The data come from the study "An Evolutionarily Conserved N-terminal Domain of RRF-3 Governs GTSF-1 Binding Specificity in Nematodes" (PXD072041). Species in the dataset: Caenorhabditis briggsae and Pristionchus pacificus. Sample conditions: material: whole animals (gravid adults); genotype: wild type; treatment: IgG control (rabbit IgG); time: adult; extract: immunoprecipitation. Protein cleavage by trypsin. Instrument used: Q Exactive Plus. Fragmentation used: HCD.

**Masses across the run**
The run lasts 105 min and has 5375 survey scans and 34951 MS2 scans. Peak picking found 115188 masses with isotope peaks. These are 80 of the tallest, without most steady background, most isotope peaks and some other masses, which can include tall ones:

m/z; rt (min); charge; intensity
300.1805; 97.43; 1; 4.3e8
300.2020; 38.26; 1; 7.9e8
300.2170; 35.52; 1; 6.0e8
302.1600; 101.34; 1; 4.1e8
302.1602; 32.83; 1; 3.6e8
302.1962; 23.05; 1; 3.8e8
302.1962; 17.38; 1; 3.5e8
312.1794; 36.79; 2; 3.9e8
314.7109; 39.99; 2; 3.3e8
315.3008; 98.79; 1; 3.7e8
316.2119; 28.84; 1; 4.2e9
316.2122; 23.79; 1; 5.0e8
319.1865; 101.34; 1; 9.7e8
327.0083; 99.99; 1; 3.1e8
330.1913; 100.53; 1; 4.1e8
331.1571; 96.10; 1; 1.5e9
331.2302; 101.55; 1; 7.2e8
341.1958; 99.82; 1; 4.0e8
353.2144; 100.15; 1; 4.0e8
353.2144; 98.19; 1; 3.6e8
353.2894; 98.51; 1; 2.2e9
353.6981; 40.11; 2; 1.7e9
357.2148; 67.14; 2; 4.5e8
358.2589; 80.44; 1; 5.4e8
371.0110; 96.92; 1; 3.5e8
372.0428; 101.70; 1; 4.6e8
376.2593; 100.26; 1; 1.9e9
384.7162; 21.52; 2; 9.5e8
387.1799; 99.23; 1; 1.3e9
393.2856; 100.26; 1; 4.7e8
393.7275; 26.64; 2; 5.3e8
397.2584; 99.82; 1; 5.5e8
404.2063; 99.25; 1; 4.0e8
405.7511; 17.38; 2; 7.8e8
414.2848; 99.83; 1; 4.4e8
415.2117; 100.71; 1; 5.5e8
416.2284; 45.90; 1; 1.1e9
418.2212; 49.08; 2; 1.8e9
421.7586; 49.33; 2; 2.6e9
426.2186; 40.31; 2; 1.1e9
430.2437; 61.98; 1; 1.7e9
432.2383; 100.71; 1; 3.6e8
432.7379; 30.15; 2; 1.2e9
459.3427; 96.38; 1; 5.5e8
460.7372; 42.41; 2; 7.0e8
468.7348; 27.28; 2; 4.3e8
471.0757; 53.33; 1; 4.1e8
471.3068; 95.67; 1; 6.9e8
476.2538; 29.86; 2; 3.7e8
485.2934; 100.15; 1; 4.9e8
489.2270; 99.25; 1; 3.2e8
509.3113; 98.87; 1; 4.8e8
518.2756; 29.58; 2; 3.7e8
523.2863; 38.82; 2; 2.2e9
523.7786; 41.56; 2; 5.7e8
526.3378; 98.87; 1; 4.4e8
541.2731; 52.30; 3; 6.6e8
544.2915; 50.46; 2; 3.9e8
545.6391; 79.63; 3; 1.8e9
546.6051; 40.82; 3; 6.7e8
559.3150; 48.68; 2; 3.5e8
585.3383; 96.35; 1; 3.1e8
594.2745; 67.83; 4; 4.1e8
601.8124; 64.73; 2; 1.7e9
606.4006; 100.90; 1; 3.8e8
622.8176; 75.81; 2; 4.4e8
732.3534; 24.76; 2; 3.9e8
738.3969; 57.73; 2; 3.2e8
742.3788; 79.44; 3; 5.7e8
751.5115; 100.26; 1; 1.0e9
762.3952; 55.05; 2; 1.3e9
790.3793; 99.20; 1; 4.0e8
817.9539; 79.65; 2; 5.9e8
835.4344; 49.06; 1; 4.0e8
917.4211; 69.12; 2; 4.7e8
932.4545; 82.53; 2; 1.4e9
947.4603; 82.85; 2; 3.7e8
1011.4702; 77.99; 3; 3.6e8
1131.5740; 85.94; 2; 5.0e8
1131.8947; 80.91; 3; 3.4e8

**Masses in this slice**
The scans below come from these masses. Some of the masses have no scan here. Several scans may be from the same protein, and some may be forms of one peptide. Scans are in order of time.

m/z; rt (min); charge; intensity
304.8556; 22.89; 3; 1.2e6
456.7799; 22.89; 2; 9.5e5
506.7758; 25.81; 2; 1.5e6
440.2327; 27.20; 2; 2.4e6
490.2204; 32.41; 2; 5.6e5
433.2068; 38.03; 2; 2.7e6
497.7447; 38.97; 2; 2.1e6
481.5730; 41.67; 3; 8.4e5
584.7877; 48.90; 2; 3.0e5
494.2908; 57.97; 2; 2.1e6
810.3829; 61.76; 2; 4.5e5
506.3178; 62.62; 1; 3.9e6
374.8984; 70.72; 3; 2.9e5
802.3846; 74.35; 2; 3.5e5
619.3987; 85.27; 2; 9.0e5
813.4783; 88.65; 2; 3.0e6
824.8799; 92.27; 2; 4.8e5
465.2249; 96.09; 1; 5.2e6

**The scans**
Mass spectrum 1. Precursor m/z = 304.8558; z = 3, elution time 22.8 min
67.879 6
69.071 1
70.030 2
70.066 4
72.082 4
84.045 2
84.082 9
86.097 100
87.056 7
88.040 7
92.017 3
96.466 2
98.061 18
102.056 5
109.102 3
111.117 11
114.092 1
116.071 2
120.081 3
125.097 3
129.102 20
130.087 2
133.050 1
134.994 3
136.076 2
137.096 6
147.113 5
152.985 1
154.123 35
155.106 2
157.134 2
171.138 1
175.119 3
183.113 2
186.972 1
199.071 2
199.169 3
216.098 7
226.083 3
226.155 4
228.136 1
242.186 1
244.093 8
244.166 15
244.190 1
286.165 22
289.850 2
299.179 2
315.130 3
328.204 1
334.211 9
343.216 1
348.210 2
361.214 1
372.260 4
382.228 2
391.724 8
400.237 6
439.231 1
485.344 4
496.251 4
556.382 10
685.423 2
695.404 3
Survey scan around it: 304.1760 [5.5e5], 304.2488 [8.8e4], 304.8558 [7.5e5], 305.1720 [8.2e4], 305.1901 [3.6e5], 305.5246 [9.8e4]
Possible identities:
#1 LNEALKPK | 99%
Protein: Cyp-31A3 (WBGene00101285, A0A2A6BYF7, Pristionchus pacificus)
What each peak is: 86.097 = imm L/I | 129.102 = y1-H2O | 244.166 = y2 | 556.382 = y5 | 84.082 = imm K-NH3 | 334.211 = y6-H2O++ | 391.724 = y7-NH3++ | 244.093 = internal NE | 87.056 = imm N | 216.098 = internal NE-CO | 400.237 = y7++ | 147.113 = y1 | 102.056 = imm E | 70.066 = imm P | 372.260 = y3 | 485.344 = y4 | 226.155 = y2-H2O | 226.083 = internal NE-H2O | 315.130 = internal NEA | 299.179 = precursor-NH3+++ | 84.045 = imm E-H2O | 130.087 = y1-NH3 | 685.423 = y6 | 228.136 = b2 | 343.216 = y6++ | 242.186 = internal LK

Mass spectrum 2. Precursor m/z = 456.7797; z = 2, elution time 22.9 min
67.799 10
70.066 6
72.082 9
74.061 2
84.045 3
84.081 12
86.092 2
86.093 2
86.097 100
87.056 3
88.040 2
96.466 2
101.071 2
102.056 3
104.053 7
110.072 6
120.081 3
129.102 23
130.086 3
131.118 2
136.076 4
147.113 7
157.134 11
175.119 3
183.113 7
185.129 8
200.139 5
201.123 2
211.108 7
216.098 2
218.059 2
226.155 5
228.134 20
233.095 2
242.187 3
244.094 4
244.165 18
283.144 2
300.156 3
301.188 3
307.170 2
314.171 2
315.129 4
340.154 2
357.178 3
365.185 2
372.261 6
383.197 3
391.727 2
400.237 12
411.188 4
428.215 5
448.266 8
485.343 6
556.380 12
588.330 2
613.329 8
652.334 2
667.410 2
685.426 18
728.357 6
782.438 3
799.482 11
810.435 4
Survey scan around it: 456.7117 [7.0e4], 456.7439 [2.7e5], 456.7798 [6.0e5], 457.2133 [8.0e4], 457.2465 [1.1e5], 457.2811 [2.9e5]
The same neutral mass as scan 1, at another charge and at about the same time. Shared peaks include scan 1's b2, y1, y2, y3, y4, y5, y6 and y7++.
Possible identities:
#1 LNEALKPK | 99%
Protein: Cyp-31A3 (WBGene00101285, A0A2A6BYF7, Pristionchus pacificus)
What each peak is: 86.097 = imm L/I | 129.102 = y1-H2O | 228.134 = b2 | 685.426 = y6 | 244.165 = y2 | 84.081 = imm K-NH3 | 400.237 = y7++ | 556.380 = y5 | 157.134 = internal AL-CO | 448.266 = precursor-NH3++ | 185.129 = internal AL | 211.108 = b2-NH3 | 147.113 = y1 | 70.066 = imm P | 485.343 = y4 | 372.261 = y3 | 226.155 = y2-H2O | 200.139 = a2 | 428.215 = b4 | 315.129 = internal NEA | 244.094 = internal NE | 411.188 = b4-NH3 | 357.178 = b3 | 84.045 = imm E-H2O | 130.086 = y1-NH3 | 102.056 = imm E | 782.438 = y7-NH3 | 242.187 = internal LK | 87.056 = imm N | 391.727 = y7-NH3++ | 667.410 = y6-H2O | 314.171 = internal EAL | 216.098 = internal NE-CO | 340.154 = b3-NH3

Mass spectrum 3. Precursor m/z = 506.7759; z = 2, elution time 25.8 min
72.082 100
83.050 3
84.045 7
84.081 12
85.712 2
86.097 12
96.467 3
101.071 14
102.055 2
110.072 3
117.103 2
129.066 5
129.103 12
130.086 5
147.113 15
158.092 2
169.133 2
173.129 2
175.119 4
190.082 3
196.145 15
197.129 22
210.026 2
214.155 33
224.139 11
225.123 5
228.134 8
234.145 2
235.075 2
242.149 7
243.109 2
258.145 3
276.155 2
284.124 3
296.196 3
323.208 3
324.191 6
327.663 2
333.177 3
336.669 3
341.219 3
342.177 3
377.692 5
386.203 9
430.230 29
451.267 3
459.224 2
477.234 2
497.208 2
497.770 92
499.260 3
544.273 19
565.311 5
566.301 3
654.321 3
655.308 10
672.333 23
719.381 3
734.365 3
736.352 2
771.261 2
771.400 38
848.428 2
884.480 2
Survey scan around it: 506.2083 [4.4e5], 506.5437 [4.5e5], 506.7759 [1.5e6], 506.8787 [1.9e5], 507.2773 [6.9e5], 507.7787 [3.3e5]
Possible identities:
#1 QIVQNPGEK | 99%
Protein: Cyp-31A3 (WBGene00101285, A0A2A6BYF7, Pristionchus pacificus)
What each peak is: 72.082 = imm V | 497.770 = precursor-H2O++ | 771.400 = y7 | 214.155 = a2 | 430.230 = y4 | 672.333 = y6 | 544.273 = y5 | 147.113 = y1 | 101.071 = a1 | 86.097 = imm L/I | 84.081 = imm K-NH3 | 129.103 = y1-H2O | 224.139 = b2-H2O | 655.308 = y6-NH3 | 386.203 = y7++ | 228.134 = internal VQ | 84.045 = imm E-H2O | 242.149 = b2 | 324.191 = b3-NH3 | 377.692 = y7-NH3++ | 130.086 = y1-NH3 | 225.123 = b2-NH3 | 565.311 = b5-H2O | 341.219 = b3 | 333.177 = y3 | 654.321 = y6-H2O | 451.267 = b4-H2O | 336.669 = y6++ | 323.208 = b3-H2O | 284.124 = internal PGE | 719.381 = b7-H2O | 342.177 = internal VQN | 258.145 = y2-H2O | 243.109 = internal QN | 102.055 = imm E | 327.663 = y6-H2O++ | 276.155 = y2 | 848.428 = b8-H2O | 884.480 = y8

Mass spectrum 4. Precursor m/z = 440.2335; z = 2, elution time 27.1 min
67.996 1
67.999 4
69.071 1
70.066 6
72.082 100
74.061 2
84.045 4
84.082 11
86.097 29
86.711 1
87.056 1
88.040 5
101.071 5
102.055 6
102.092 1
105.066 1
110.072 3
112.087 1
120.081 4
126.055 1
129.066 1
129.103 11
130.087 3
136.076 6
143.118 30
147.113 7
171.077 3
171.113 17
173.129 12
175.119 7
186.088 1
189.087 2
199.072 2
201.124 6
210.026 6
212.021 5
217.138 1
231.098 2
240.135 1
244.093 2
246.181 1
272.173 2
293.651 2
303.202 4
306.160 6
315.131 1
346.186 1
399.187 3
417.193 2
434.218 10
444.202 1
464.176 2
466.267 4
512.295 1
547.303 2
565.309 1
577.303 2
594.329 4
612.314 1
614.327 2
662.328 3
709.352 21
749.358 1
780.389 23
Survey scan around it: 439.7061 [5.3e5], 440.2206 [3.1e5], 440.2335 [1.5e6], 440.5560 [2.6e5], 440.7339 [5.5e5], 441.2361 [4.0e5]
Possible identities:
#1 VADQYGVK | 99%
Protein: Cyp-31A3 (WBGene00101285, A0A2A6BYF7, Pristionchus pacificus)
What each peak is: 72.082 = imm V | 143.118 = a2 | 780.389 = y7 | 709.352 = y6 | 171.113 = b2 | 129.103 = y1-H2O | 84.082 = imm K-NH3 | 147.113 = y1 | 136.076 = imm Y | 101.071 = imm Q | 88.040 = imm D | 84.045 = imm Q-NH3 | 466.267 = y4 | 594.329 = y5 | 303.202 = y3 | 130.087 = y1-NH3 | 244.093 = internal DQ | 464.176 = internal DQYG | 577.303 = y5-NH3 | 246.181 = y2 | 315.131 = internal ADQ

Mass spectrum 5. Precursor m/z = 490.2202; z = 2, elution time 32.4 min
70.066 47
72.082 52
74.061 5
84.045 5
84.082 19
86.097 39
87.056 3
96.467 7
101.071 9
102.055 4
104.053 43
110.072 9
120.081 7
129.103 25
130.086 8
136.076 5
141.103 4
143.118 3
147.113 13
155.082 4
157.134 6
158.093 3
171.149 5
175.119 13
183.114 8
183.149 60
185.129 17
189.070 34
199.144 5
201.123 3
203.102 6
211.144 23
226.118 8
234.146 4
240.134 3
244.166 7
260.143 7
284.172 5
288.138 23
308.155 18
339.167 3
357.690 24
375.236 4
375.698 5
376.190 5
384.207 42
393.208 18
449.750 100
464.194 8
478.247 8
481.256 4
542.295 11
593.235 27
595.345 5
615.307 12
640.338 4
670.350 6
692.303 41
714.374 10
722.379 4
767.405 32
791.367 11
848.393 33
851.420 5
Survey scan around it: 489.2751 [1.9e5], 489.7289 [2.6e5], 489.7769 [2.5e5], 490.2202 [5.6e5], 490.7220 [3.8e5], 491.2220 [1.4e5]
Possible identities:
#1 MGVVEC[Carbamidomethyl]ER | 99%
Protein: Cyp-31A3 (WBGene00101285, A0A2A6BYF7, Pristionchus pacificus)
What each peak is: 72.082 = imm V | 104.053 = imm M | 692.303 = y5 | 189.070 = b2 | 848.393 = y7 | 593.235 = y4 | 288.138 = b3 | 175.119 = y1 | 791.367 = y6 | 464.194 = y3 | 260.143 = a3 | 84.045 = imm E-H2O | 102.055 = imm E | 158.093 = y1-NH3

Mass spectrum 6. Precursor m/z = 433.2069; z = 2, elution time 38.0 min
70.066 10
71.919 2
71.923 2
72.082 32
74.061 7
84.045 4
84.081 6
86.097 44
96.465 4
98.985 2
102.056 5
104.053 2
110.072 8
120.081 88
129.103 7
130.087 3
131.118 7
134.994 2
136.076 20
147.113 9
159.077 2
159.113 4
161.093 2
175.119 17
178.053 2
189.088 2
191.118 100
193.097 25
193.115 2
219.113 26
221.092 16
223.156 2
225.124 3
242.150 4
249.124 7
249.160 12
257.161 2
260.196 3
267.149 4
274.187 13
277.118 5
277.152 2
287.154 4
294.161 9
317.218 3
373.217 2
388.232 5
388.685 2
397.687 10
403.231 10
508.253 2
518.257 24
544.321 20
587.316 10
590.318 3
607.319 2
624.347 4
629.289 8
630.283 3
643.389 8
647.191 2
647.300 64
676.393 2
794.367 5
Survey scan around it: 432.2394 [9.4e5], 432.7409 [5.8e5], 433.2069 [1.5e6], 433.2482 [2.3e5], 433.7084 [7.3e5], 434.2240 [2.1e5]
Possible identities:
#1 AFEDEVR | 99%
Protein: Cyp-31A3 (WBGene00101285, A0A2A6BYF7, Pristionchus pacificus)
What each peak is: 191.118 = a2 | 120.081 = imm F | 647.300 = y5 | 72.082 = imm V | 219.113 = b2 | 518.257 = y4 | 175.119 = y1 | 274.187 = y2 | 403.231 = y3 | 397.687 = y6++ | 629.289 = y5-H2O | 249.124 = internal FE-CO | 102.056 = imm E | 277.118 = internal FE | 794.367 = y6 | 84.045 = imm E-H2O | 388.685 = y6-H2O++ | 257.161 = y2-NH3

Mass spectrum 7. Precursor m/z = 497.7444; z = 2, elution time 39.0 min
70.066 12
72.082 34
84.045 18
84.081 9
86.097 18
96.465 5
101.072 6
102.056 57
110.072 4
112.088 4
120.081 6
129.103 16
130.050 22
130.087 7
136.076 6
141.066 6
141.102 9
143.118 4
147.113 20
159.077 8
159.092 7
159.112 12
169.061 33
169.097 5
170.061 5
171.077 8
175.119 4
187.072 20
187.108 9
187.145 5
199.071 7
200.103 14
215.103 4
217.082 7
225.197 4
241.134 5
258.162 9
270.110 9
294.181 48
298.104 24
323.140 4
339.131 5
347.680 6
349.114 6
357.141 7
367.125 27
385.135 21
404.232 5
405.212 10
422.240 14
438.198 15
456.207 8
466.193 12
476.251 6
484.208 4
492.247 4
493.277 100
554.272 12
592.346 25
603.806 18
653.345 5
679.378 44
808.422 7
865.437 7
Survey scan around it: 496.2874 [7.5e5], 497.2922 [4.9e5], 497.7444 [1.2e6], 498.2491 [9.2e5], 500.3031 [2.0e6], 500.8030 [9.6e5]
Possible identities:
#1 EGESVAQFK | 99%
Protein: Cyp-31A3 (WBGene00101285, A0A2A6BYF7, Pristionchus pacificus)
What each peak is: 493.277 = y4 | 102.056 = a1 | 294.181 = y2 | 679.378 = y6 | 72.082 = imm V | 169.061 = b2-H2O | 592.346 = y5 | 298.104 = b3-H2O | 385.135 = b4-H2O | 187.072 = b2 | 147.113 = y1 | 84.045 = imm E-H2O | 129.103 = y1-H2O | 200.103 = internal AQ | 422.240 = y3 | 159.112 = internal SV-CO | 405.212 = y3-NH3 | 187.108 = internal SV | 84.081 = imm K-NH3 | 159.077 = a2 | 808.422 = y7 | 130.087 = y1-NH3 | 199.071 = internal ES-H2O | 865.437 = y8 | 217.082 = internal ES | 120.081 = imm F | 476.251 = y4-NH3 | 101.072 = imm Q | 169.097 = internal SV-H2O | 404.232 = y3-H2O | 484.208 = b5-H2O

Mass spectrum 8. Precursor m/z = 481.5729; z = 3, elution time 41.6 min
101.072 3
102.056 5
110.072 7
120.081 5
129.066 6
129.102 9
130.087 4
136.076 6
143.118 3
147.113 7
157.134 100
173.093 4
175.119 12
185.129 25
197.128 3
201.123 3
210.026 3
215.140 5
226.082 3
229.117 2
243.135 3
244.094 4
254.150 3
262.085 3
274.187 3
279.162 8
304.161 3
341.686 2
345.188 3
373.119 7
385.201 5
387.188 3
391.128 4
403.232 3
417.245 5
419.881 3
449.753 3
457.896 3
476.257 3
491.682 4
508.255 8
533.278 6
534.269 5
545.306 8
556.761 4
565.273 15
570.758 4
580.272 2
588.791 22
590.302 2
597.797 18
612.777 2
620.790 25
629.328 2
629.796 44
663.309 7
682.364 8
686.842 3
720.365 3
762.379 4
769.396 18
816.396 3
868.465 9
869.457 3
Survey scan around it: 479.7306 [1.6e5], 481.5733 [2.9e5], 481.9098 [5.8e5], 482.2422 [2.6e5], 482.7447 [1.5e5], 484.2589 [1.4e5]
Possible identities:
#1 AIENM[Oxidation]VSHQLER | 99%
Protein: Cyp-31A3 (WBGene00101285, A0A2A6BYF7, Pristionchus pacificus)
What each peak is: 157.134 = a2 | 629.796 = y10++ | 185.129 = b2 | 620.790 = y10-H2O++ | 597.797 = y10-CH4SO++ | 769.396 = y6 | 565.273 = y9++ | 175.119 = y1 | 868.465 = y7 | 545.306 = y4 | 682.364 = y5 | 508.255 = y8++ | 110.072 = imm H | 373.119 = internal ENM[Oxidation]-H2O | 533.278 = y9-CH4SO++ | 417.245 = y3 | 215.140 = internal IE-CO | 102.056 = imm E | 385.201 = y6++ | 556.761 = y9-NH3++ | 391.128 = internal ENM[Oxidation] | 244.094 = internal EN | 476.257 = y8-CH4SO++ | 457.896 = y11+++ | 304.161 = y2 | 226.082 = internal EN-H2O | 243.135 = internal IE | 101.072 = imm Q | 262.085 = internal NM[Oxidation] | 341.686 = y5++

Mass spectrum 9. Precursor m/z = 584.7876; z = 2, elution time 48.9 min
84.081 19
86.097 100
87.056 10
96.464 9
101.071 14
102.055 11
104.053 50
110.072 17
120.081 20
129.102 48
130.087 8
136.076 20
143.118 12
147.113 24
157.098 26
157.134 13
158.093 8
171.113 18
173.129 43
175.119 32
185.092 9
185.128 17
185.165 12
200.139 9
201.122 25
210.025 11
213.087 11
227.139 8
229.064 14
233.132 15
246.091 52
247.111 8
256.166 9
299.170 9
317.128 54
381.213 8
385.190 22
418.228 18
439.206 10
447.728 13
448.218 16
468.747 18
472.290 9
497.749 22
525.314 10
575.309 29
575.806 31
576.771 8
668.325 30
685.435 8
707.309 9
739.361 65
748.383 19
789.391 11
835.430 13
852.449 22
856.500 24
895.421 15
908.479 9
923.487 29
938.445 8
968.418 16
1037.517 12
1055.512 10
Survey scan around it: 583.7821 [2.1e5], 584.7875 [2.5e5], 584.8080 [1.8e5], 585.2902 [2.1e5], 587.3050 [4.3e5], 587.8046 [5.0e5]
Possible identities:
#1 MNALAGTEYAK | 98%
Protein: Membrane transporter (WBGene00113238, A0A2A6BFD8, Pristionchus pacificus)
What each peak is: 86.097 = imm L/I | 739.361 = y7 | 317.128 = b3 | 246.091 = b2 | 104.053 = imm M | 129.102 = y1-H2O | 668.325 = y6 | 923.487 = y9 | 201.122 = y2-NH3 | 147.113 = y1 | 852.449 = y8 | 136.076 = imm Y | 84.081 = imm K-NH3 | 185.128 = internal AL | 229.064 = b2-NH3 | 157.134 = internal AL-CO | 102.055 = imm E | 87.056 = imm N | 256.166 = internal ALA | 299.170 = internal NAL | 200.139 = y2-H2O | 381.213 = y3 | 130.087 = y1-NH3

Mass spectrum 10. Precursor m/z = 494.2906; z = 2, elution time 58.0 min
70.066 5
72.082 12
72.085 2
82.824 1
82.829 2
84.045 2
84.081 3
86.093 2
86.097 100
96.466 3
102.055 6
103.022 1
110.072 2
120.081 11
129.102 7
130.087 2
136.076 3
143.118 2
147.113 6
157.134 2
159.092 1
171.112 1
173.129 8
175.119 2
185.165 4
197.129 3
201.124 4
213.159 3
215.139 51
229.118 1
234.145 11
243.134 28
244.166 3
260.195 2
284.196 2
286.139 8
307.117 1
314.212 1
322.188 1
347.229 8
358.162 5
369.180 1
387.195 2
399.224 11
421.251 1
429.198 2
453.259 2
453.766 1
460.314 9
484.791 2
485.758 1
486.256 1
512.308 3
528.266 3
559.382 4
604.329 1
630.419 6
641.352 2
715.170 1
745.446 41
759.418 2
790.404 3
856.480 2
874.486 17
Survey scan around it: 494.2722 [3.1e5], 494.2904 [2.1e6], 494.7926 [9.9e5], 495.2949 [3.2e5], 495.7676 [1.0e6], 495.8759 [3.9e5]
Possible identities:
#1 LEDAVLISK | 99%
Protein: Cyp-31A3 (WBGene00101285, A0A2A6BYF7, Pristionchus pacificus)
What each peak is: 86.097 = imm L/I | 215.139 = a2 | 745.446 = y7 | 243.134 = b2 | 874.486 = y8 | 72.082 = imm V | 234.145 = y2 | 399.224 = internal DAVL | 460.314 = y4 | 286.139 = internal DAV | 347.229 = y3 | 173.129 = internal IS-CO | 129.102 = y1-H2O | 102.055 = imm E | 630.419 = y6 | 147.113 = y1 | 358.162 = b3 | 559.382 = y5 | 185.165 = internal VL-CO | 201.124 = internal IS | 213.159 = internal VL | 528.266 = b5 | 84.081 = imm K-NH3 | 84.045 = imm E-H2O | 856.480 = y8-H2O | 284.196 = internal AVL | 429.198 = b4 | 641.352 = b6 | 130.087 = y1-NH3 | 143.118 = internal AV-CO | 171.112 = internal AV

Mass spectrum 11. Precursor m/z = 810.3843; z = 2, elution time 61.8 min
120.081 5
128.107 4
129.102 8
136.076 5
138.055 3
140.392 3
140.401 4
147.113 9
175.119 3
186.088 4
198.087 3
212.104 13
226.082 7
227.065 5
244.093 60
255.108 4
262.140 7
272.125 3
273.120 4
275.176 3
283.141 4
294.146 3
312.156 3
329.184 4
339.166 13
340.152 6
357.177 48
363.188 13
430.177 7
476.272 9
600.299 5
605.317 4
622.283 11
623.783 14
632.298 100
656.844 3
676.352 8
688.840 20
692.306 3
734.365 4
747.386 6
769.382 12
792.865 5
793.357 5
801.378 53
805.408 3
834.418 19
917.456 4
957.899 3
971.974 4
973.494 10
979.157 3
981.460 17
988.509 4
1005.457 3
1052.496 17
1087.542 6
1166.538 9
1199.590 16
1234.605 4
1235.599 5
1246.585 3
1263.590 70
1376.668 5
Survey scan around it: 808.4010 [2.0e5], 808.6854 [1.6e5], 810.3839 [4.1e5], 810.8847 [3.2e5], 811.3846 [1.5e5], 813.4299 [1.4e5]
Possible identities:
#1 QDLPNAM[Oxidation]SAAELTDK | 99%
Protein: Cyp-31A3 (WBGene00101285, A0A2A6BYF7, Pristionchus pacificus)
What each peak is: 632.298 = y12++ | 1263.590 = y12 | 244.093 = b2 | 801.378 = precursor-H2O++ | 357.177 = b3 | 688.840 = y13++ | 834.418 = y8 | 981.460 = y9 | 1052.496 = y10 | 1199.590 = y12-CH4SO | 623.783 = y12-NH3++ | 212.104 = internal PN | 339.166 = b3-H2O | 363.188 = y3 | 622.283 = b6-NH3 | 1166.538 = y11 | 476.272 = y4 | 147.113 = y1 | 129.102 = y1-H2O | 676.352 = y6 | 226.082 = b2-H2O | 262.140 = y2 | 430.177 = internal PNAM[Oxidation] | 340.152 = b3-NH3 | 747.386 = y7 | 600.299 = y12-CH4SO++ | 227.065 = b2-NH3 | 1376.668 = y13 | 329.184 = a3 | 605.317 = y5 | 283.141 = internal PNA | 186.088 = internal NA | 917.456 = y9-CH4SO | 656.844 = y13-CH4SO++ | 272.125 = internal AAE

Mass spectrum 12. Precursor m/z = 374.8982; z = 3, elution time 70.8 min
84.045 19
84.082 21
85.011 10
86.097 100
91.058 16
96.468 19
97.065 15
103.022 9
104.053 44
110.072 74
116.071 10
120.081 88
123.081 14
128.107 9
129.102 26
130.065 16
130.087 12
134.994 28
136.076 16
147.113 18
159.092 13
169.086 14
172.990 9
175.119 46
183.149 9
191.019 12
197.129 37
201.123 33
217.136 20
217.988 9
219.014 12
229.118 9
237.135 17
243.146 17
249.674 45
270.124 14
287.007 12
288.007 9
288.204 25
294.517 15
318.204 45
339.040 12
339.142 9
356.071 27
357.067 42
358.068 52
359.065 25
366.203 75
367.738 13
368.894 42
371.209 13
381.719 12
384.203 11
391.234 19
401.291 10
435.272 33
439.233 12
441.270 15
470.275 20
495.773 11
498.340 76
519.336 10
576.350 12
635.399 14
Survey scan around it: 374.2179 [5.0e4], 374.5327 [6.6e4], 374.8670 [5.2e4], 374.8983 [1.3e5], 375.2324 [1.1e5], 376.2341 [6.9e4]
Possible identities:
#1 QLFVHPLLR | 99%
Protein: Membrane transporter (WBGene00113238, A0A2A6BFD8, Pristionchus pacificus)
What each peak is: 86.097 = imm L/I | 120.081 = imm F | 498.340 = y4 | 110.072 = imm H | 175.119 = y1 | 318.204 = y5++ | 249.674 = y4++ | 368.894 = precursor-H2O+++ | 288.204 = y2 | 470.275 = b4-H2O | 84.045 = imm Q-NH3 | 237.135 = internal VH | 441.270 = y7++ | 294.517 = y7+++ | 635.399 = y5 | 371.209 = b3-H2O | 367.738 = y6++ | 384.203 = internal FVH | 401.291 = y3

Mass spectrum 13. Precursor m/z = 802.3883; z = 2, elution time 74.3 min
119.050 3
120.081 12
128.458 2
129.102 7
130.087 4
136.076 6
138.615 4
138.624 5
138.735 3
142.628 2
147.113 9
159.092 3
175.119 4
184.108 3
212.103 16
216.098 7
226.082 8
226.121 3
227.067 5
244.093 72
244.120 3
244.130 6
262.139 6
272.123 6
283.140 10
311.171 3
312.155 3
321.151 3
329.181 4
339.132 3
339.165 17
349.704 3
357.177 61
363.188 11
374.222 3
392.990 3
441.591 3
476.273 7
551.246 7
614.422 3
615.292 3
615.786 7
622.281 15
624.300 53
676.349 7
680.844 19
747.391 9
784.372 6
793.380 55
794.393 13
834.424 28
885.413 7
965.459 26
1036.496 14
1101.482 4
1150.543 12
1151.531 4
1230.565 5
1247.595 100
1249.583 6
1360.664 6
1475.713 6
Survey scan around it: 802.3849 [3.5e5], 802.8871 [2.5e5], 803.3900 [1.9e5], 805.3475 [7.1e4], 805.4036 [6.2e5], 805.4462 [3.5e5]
Compared with scan 11, this peptide measures about 15.99 Da lighter. The peaks in common include scan 11's b3, y1, y2, y3, y4, y6, y7 and y8. Shifted by that mass, divided by the ion's charge: scan 11's y9 to 965.459, y10 to 1036.496, y11 to 1150.543, y12 to 1247.595, y12++ to 624.300.
Possible identities:
#1 QDLPNAMSAAELTDK | 99%
Protein: Cyp-31A3 (WBGene00101285, A0A2A6BYF7, Pristionchus pacificus)
What each peak is: 1247.595 = y12 | 244.093 = b2 | 357.177 = b3 | 793.380 = precursor-H2O++ | 624.300 = y12++ | 834.424 = y8 | 965.459 = y9 | 680.844 = y13++ | 339.165 = b3-H2O | 212.103 = internal PN | 622.281 = b6-NH3 | 1036.496 = y10 | 1150.543 = y11 | 363.188 = y3 | 283.140 = internal PNA | 147.113 = y1 | 747.391 = y7 | 226.082 = b2-H2O | 216.098 = a2 | 551.246 = b5-NH3 | 129.102 = y1-H2O | 676.349 = y6 | 615.786 = y12-NH3++ | 476.273 = y4 | 262.139 = y2 | 1475.713 = y14 | 272.123 = internal AAE | 1360.664 = y13 | 244.130 = y2-H2O | 1230.565 = y12-NH3 | 227.067 = b2-NH3 | 329.181 = a3 | 130.087 = y1-NH3 | 184.108 = internal PN-CO | 615.292 = y12-H2O++

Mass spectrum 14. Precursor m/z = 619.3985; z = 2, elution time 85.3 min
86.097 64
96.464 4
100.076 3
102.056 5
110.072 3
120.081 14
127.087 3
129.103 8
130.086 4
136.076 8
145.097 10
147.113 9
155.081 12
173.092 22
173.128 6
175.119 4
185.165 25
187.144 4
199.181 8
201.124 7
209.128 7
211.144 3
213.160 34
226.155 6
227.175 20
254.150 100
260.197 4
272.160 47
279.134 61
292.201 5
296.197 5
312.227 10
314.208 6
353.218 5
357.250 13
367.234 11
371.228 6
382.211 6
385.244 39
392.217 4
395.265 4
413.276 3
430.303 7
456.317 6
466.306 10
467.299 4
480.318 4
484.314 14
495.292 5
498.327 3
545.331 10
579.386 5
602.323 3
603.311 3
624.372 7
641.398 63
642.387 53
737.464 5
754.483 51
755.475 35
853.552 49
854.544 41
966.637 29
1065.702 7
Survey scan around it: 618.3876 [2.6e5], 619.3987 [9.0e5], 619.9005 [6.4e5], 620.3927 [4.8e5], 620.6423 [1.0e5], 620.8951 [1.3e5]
Possible identities:
#1 ATVLVLPNGLLK | 99%
Protein: Cyp-31A3 (WBGene00101285, A0A2A6BYF7, Pristionchus pacificus)
What each peak is: 254.150 = b3-H2O | 86.097 = imm L/I | 641.398 = y6 | 754.483 = y7 | 853.552 = y8 | 272.160 = b3 | 385.244 = b4 | 213.160 = internal VL | 966.637 = y9 | 185.165 = internal VL-CO | 173.092 = b2 | 227.175 = internal LL | 484.314 = b5 | 357.250 = a4 | 155.081 = b2-H2O | 367.234 = b4-H2O | 466.306 = b5-H2O | 145.097 = a2 | 312.227 = internal VLV | 147.113 = y1 | 199.181 = internal LL-CO | 129.103 = y1-H2O | 1065.702 = y10 | 430.303 = y4 | 624.372 = y6-NH3 | 201.124 = internal TV | 173.128 = internal TV-CO | 456.317 = a5 | 382.211 = internal LPNG | 314.208 = internal TVL | 296.197 = internal TVL-H2O | 579.386 = b6-H2O | 495.292 = internal PNGLL | 260.197 = y2 | 130.086 = y1-NH3 | 413.276 = y4-NH3 | 211.144 = internal LP

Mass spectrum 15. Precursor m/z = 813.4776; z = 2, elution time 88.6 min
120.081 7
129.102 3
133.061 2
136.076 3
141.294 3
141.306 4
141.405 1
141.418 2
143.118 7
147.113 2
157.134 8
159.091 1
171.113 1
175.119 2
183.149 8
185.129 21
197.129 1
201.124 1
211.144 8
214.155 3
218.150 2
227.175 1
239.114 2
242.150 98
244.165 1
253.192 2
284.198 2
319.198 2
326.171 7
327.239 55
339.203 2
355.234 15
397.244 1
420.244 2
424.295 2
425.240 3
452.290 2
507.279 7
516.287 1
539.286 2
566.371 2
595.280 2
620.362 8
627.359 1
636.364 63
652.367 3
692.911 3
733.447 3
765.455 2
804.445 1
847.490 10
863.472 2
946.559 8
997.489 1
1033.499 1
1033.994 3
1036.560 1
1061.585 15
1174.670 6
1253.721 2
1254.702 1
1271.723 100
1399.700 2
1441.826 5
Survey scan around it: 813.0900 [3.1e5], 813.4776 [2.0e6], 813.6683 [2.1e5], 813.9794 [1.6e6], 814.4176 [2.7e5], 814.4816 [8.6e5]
Possible identities:
#1 IAGLPLDVNILSTTAK | 99%
Protein: Cyp-31A3 (WBGene00101285, A0A2A6BYF7, Pristionchus pacificus)
What each peak is: 1271.723 = y12 | 242.150 = b3 | 636.364 = y12++ | 327.239 = a4 | 185.129 = b2 | 1061.585 = y10 | 355.234 = b4 | 847.490 = y8 | 183.149 = internal LP-CO | 946.559 = y9 | 211.144 = internal LP | 620.362 = y6 | 157.134 = a2 | 326.171 = internal PLD | 143.118 = internal GL-CO | 507.279 = y5 | 1174.670 = y11 | 1441.826 = y14 | 425.240 = internal PLDV | 733.447 = y7 | 652.367 = internal PLDVNI | 129.102 = y1-H2O | 692.911 = y13++ | 214.155 = a3 | 1253.721 = y12-H2O | 147.113 = y1 | 420.244 = y4 | 319.198 = y3 | 452.290 = b5 | 539.286 = internal PLDVN | 424.295 = a5 | 339.203 = internal AGLP | 218.150 = y2 | 227.175 = internal IL | 201.124 = y2-NH3 | 171.113 = internal GL | 1254.702 = y12-NH3 | 627.359 = y12-H2O++

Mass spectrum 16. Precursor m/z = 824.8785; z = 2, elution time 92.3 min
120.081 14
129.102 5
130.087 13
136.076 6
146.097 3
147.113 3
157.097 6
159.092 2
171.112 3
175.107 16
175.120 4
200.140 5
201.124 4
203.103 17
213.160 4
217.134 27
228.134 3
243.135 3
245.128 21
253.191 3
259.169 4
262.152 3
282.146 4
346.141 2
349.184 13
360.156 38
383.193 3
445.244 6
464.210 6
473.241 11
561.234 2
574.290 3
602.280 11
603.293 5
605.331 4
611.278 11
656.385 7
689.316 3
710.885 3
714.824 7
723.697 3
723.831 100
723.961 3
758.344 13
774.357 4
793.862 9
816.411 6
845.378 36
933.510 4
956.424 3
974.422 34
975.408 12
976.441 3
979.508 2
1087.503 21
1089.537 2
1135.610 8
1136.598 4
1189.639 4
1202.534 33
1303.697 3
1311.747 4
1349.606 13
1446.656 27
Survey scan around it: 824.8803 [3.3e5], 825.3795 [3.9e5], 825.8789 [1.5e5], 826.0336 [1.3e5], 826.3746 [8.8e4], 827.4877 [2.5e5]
Possible identities:
#1 TTPFDLESFFDSSR | 99%
Protein: Uncharacterized protein (WBGene00204786, A0A2A6CB61, Pristionchus pacificus)
What each peak is: 723.831 = y12++ | 360.156 = internal PFD | 845.378 = y7 | 974.422 = y8 | 1202.534 = y10 | 1446.656 = y12 | 1087.503 = y9 | 245.128 = y2-NH3 | 203.103 = b2 | 175.107 = a2 | 120.081 = imm F | 1349.606 = y11 | 758.344 = y6 | 349.184 = y3 | 611.278 = y5 | 602.280 = internal PFDLE | 473.241 = internal PFDL | 714.824 = y12-H2O++ | 464.210 = y4 | 774.357 = y13++ | 282.146 = b3-H2O | 175.120 = y1 | 262.152 = y2 | 689.316 = internal PFDLES | 243.135 = internal LE

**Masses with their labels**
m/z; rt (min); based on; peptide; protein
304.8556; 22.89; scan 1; LNEALKPK; Cyp-31A3 (A0A2A6BYF7)
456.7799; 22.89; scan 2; LNEALKPK; Cyp-31A3 (A0A2A6BYF7)
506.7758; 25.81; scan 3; QIVQNPGEK; Cyp-31A3 (A0A2A6BYF7)
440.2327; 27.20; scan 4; VADQYGVK; Cyp-31A3 (A0A2A6BYF7)
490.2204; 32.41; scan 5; MGVVEC[Carbamidomethyl]ER; Cyp-31A3 (A0A2A6BYF7)
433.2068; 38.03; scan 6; AFEDEVR; Cyp-31A3 (A0A2A6BYF7)
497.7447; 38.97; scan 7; EGESVAQFK; Cyp-31A3 (A0A2A6BYF7)
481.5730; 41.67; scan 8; AIENM[Oxidation]VSHQLER; Cyp-31A3 (A0A2A6BYF7)
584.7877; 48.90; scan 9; MNALAGTEYAK; Membrane transporter (A0A2A6BFD8)
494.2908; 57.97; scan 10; LEDAVLISK; Cyp-31A3 (A0A2A6BYF7)
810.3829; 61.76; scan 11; QDLPNAM[Oxidation]SAAELTDK; Cyp-31A3 (A0A2A6BYF7)
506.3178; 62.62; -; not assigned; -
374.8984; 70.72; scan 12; QLFVHPLLR; Membrane transporter (A0A2A6BFD8)
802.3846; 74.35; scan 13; QDLPNAMSAAELTDK; Cyp-31A3 (A0A2A6BYF7)
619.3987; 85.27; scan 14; ATVLVLPNGLLK; Cyp-31A3 (A0A2A6BYF7)
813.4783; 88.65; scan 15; IAGLPLDVNILSTTAK; Cyp-31A3 (A0A2A6BYF7)
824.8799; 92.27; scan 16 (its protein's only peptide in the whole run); TTPFDLESFFDSSR; Uncharacterized protein (A0A2A6CB61) (rests on one peptide)
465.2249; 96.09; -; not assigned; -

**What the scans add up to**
- Scans 1, 2, 3, 4, 5, 6, 7, 8, 10, 11, 13, 14 and 15: 11 peptides of Cyp-31A3 (WBGene00101285, A0A2A6BYF7, Pristionchus pacificus). These scans cover residues 182-201, 209-217, 291-297, 300-307, 321-374 and 1186-1200 of its 1222 residues.
- Scans 9 and 12: 2 peptides of Membrane transporter (WBGene00113238, A0A2A6BFD8, Pristionchus pacificus). These scans cover residues 252-262 and 282-290 of its 513 residues.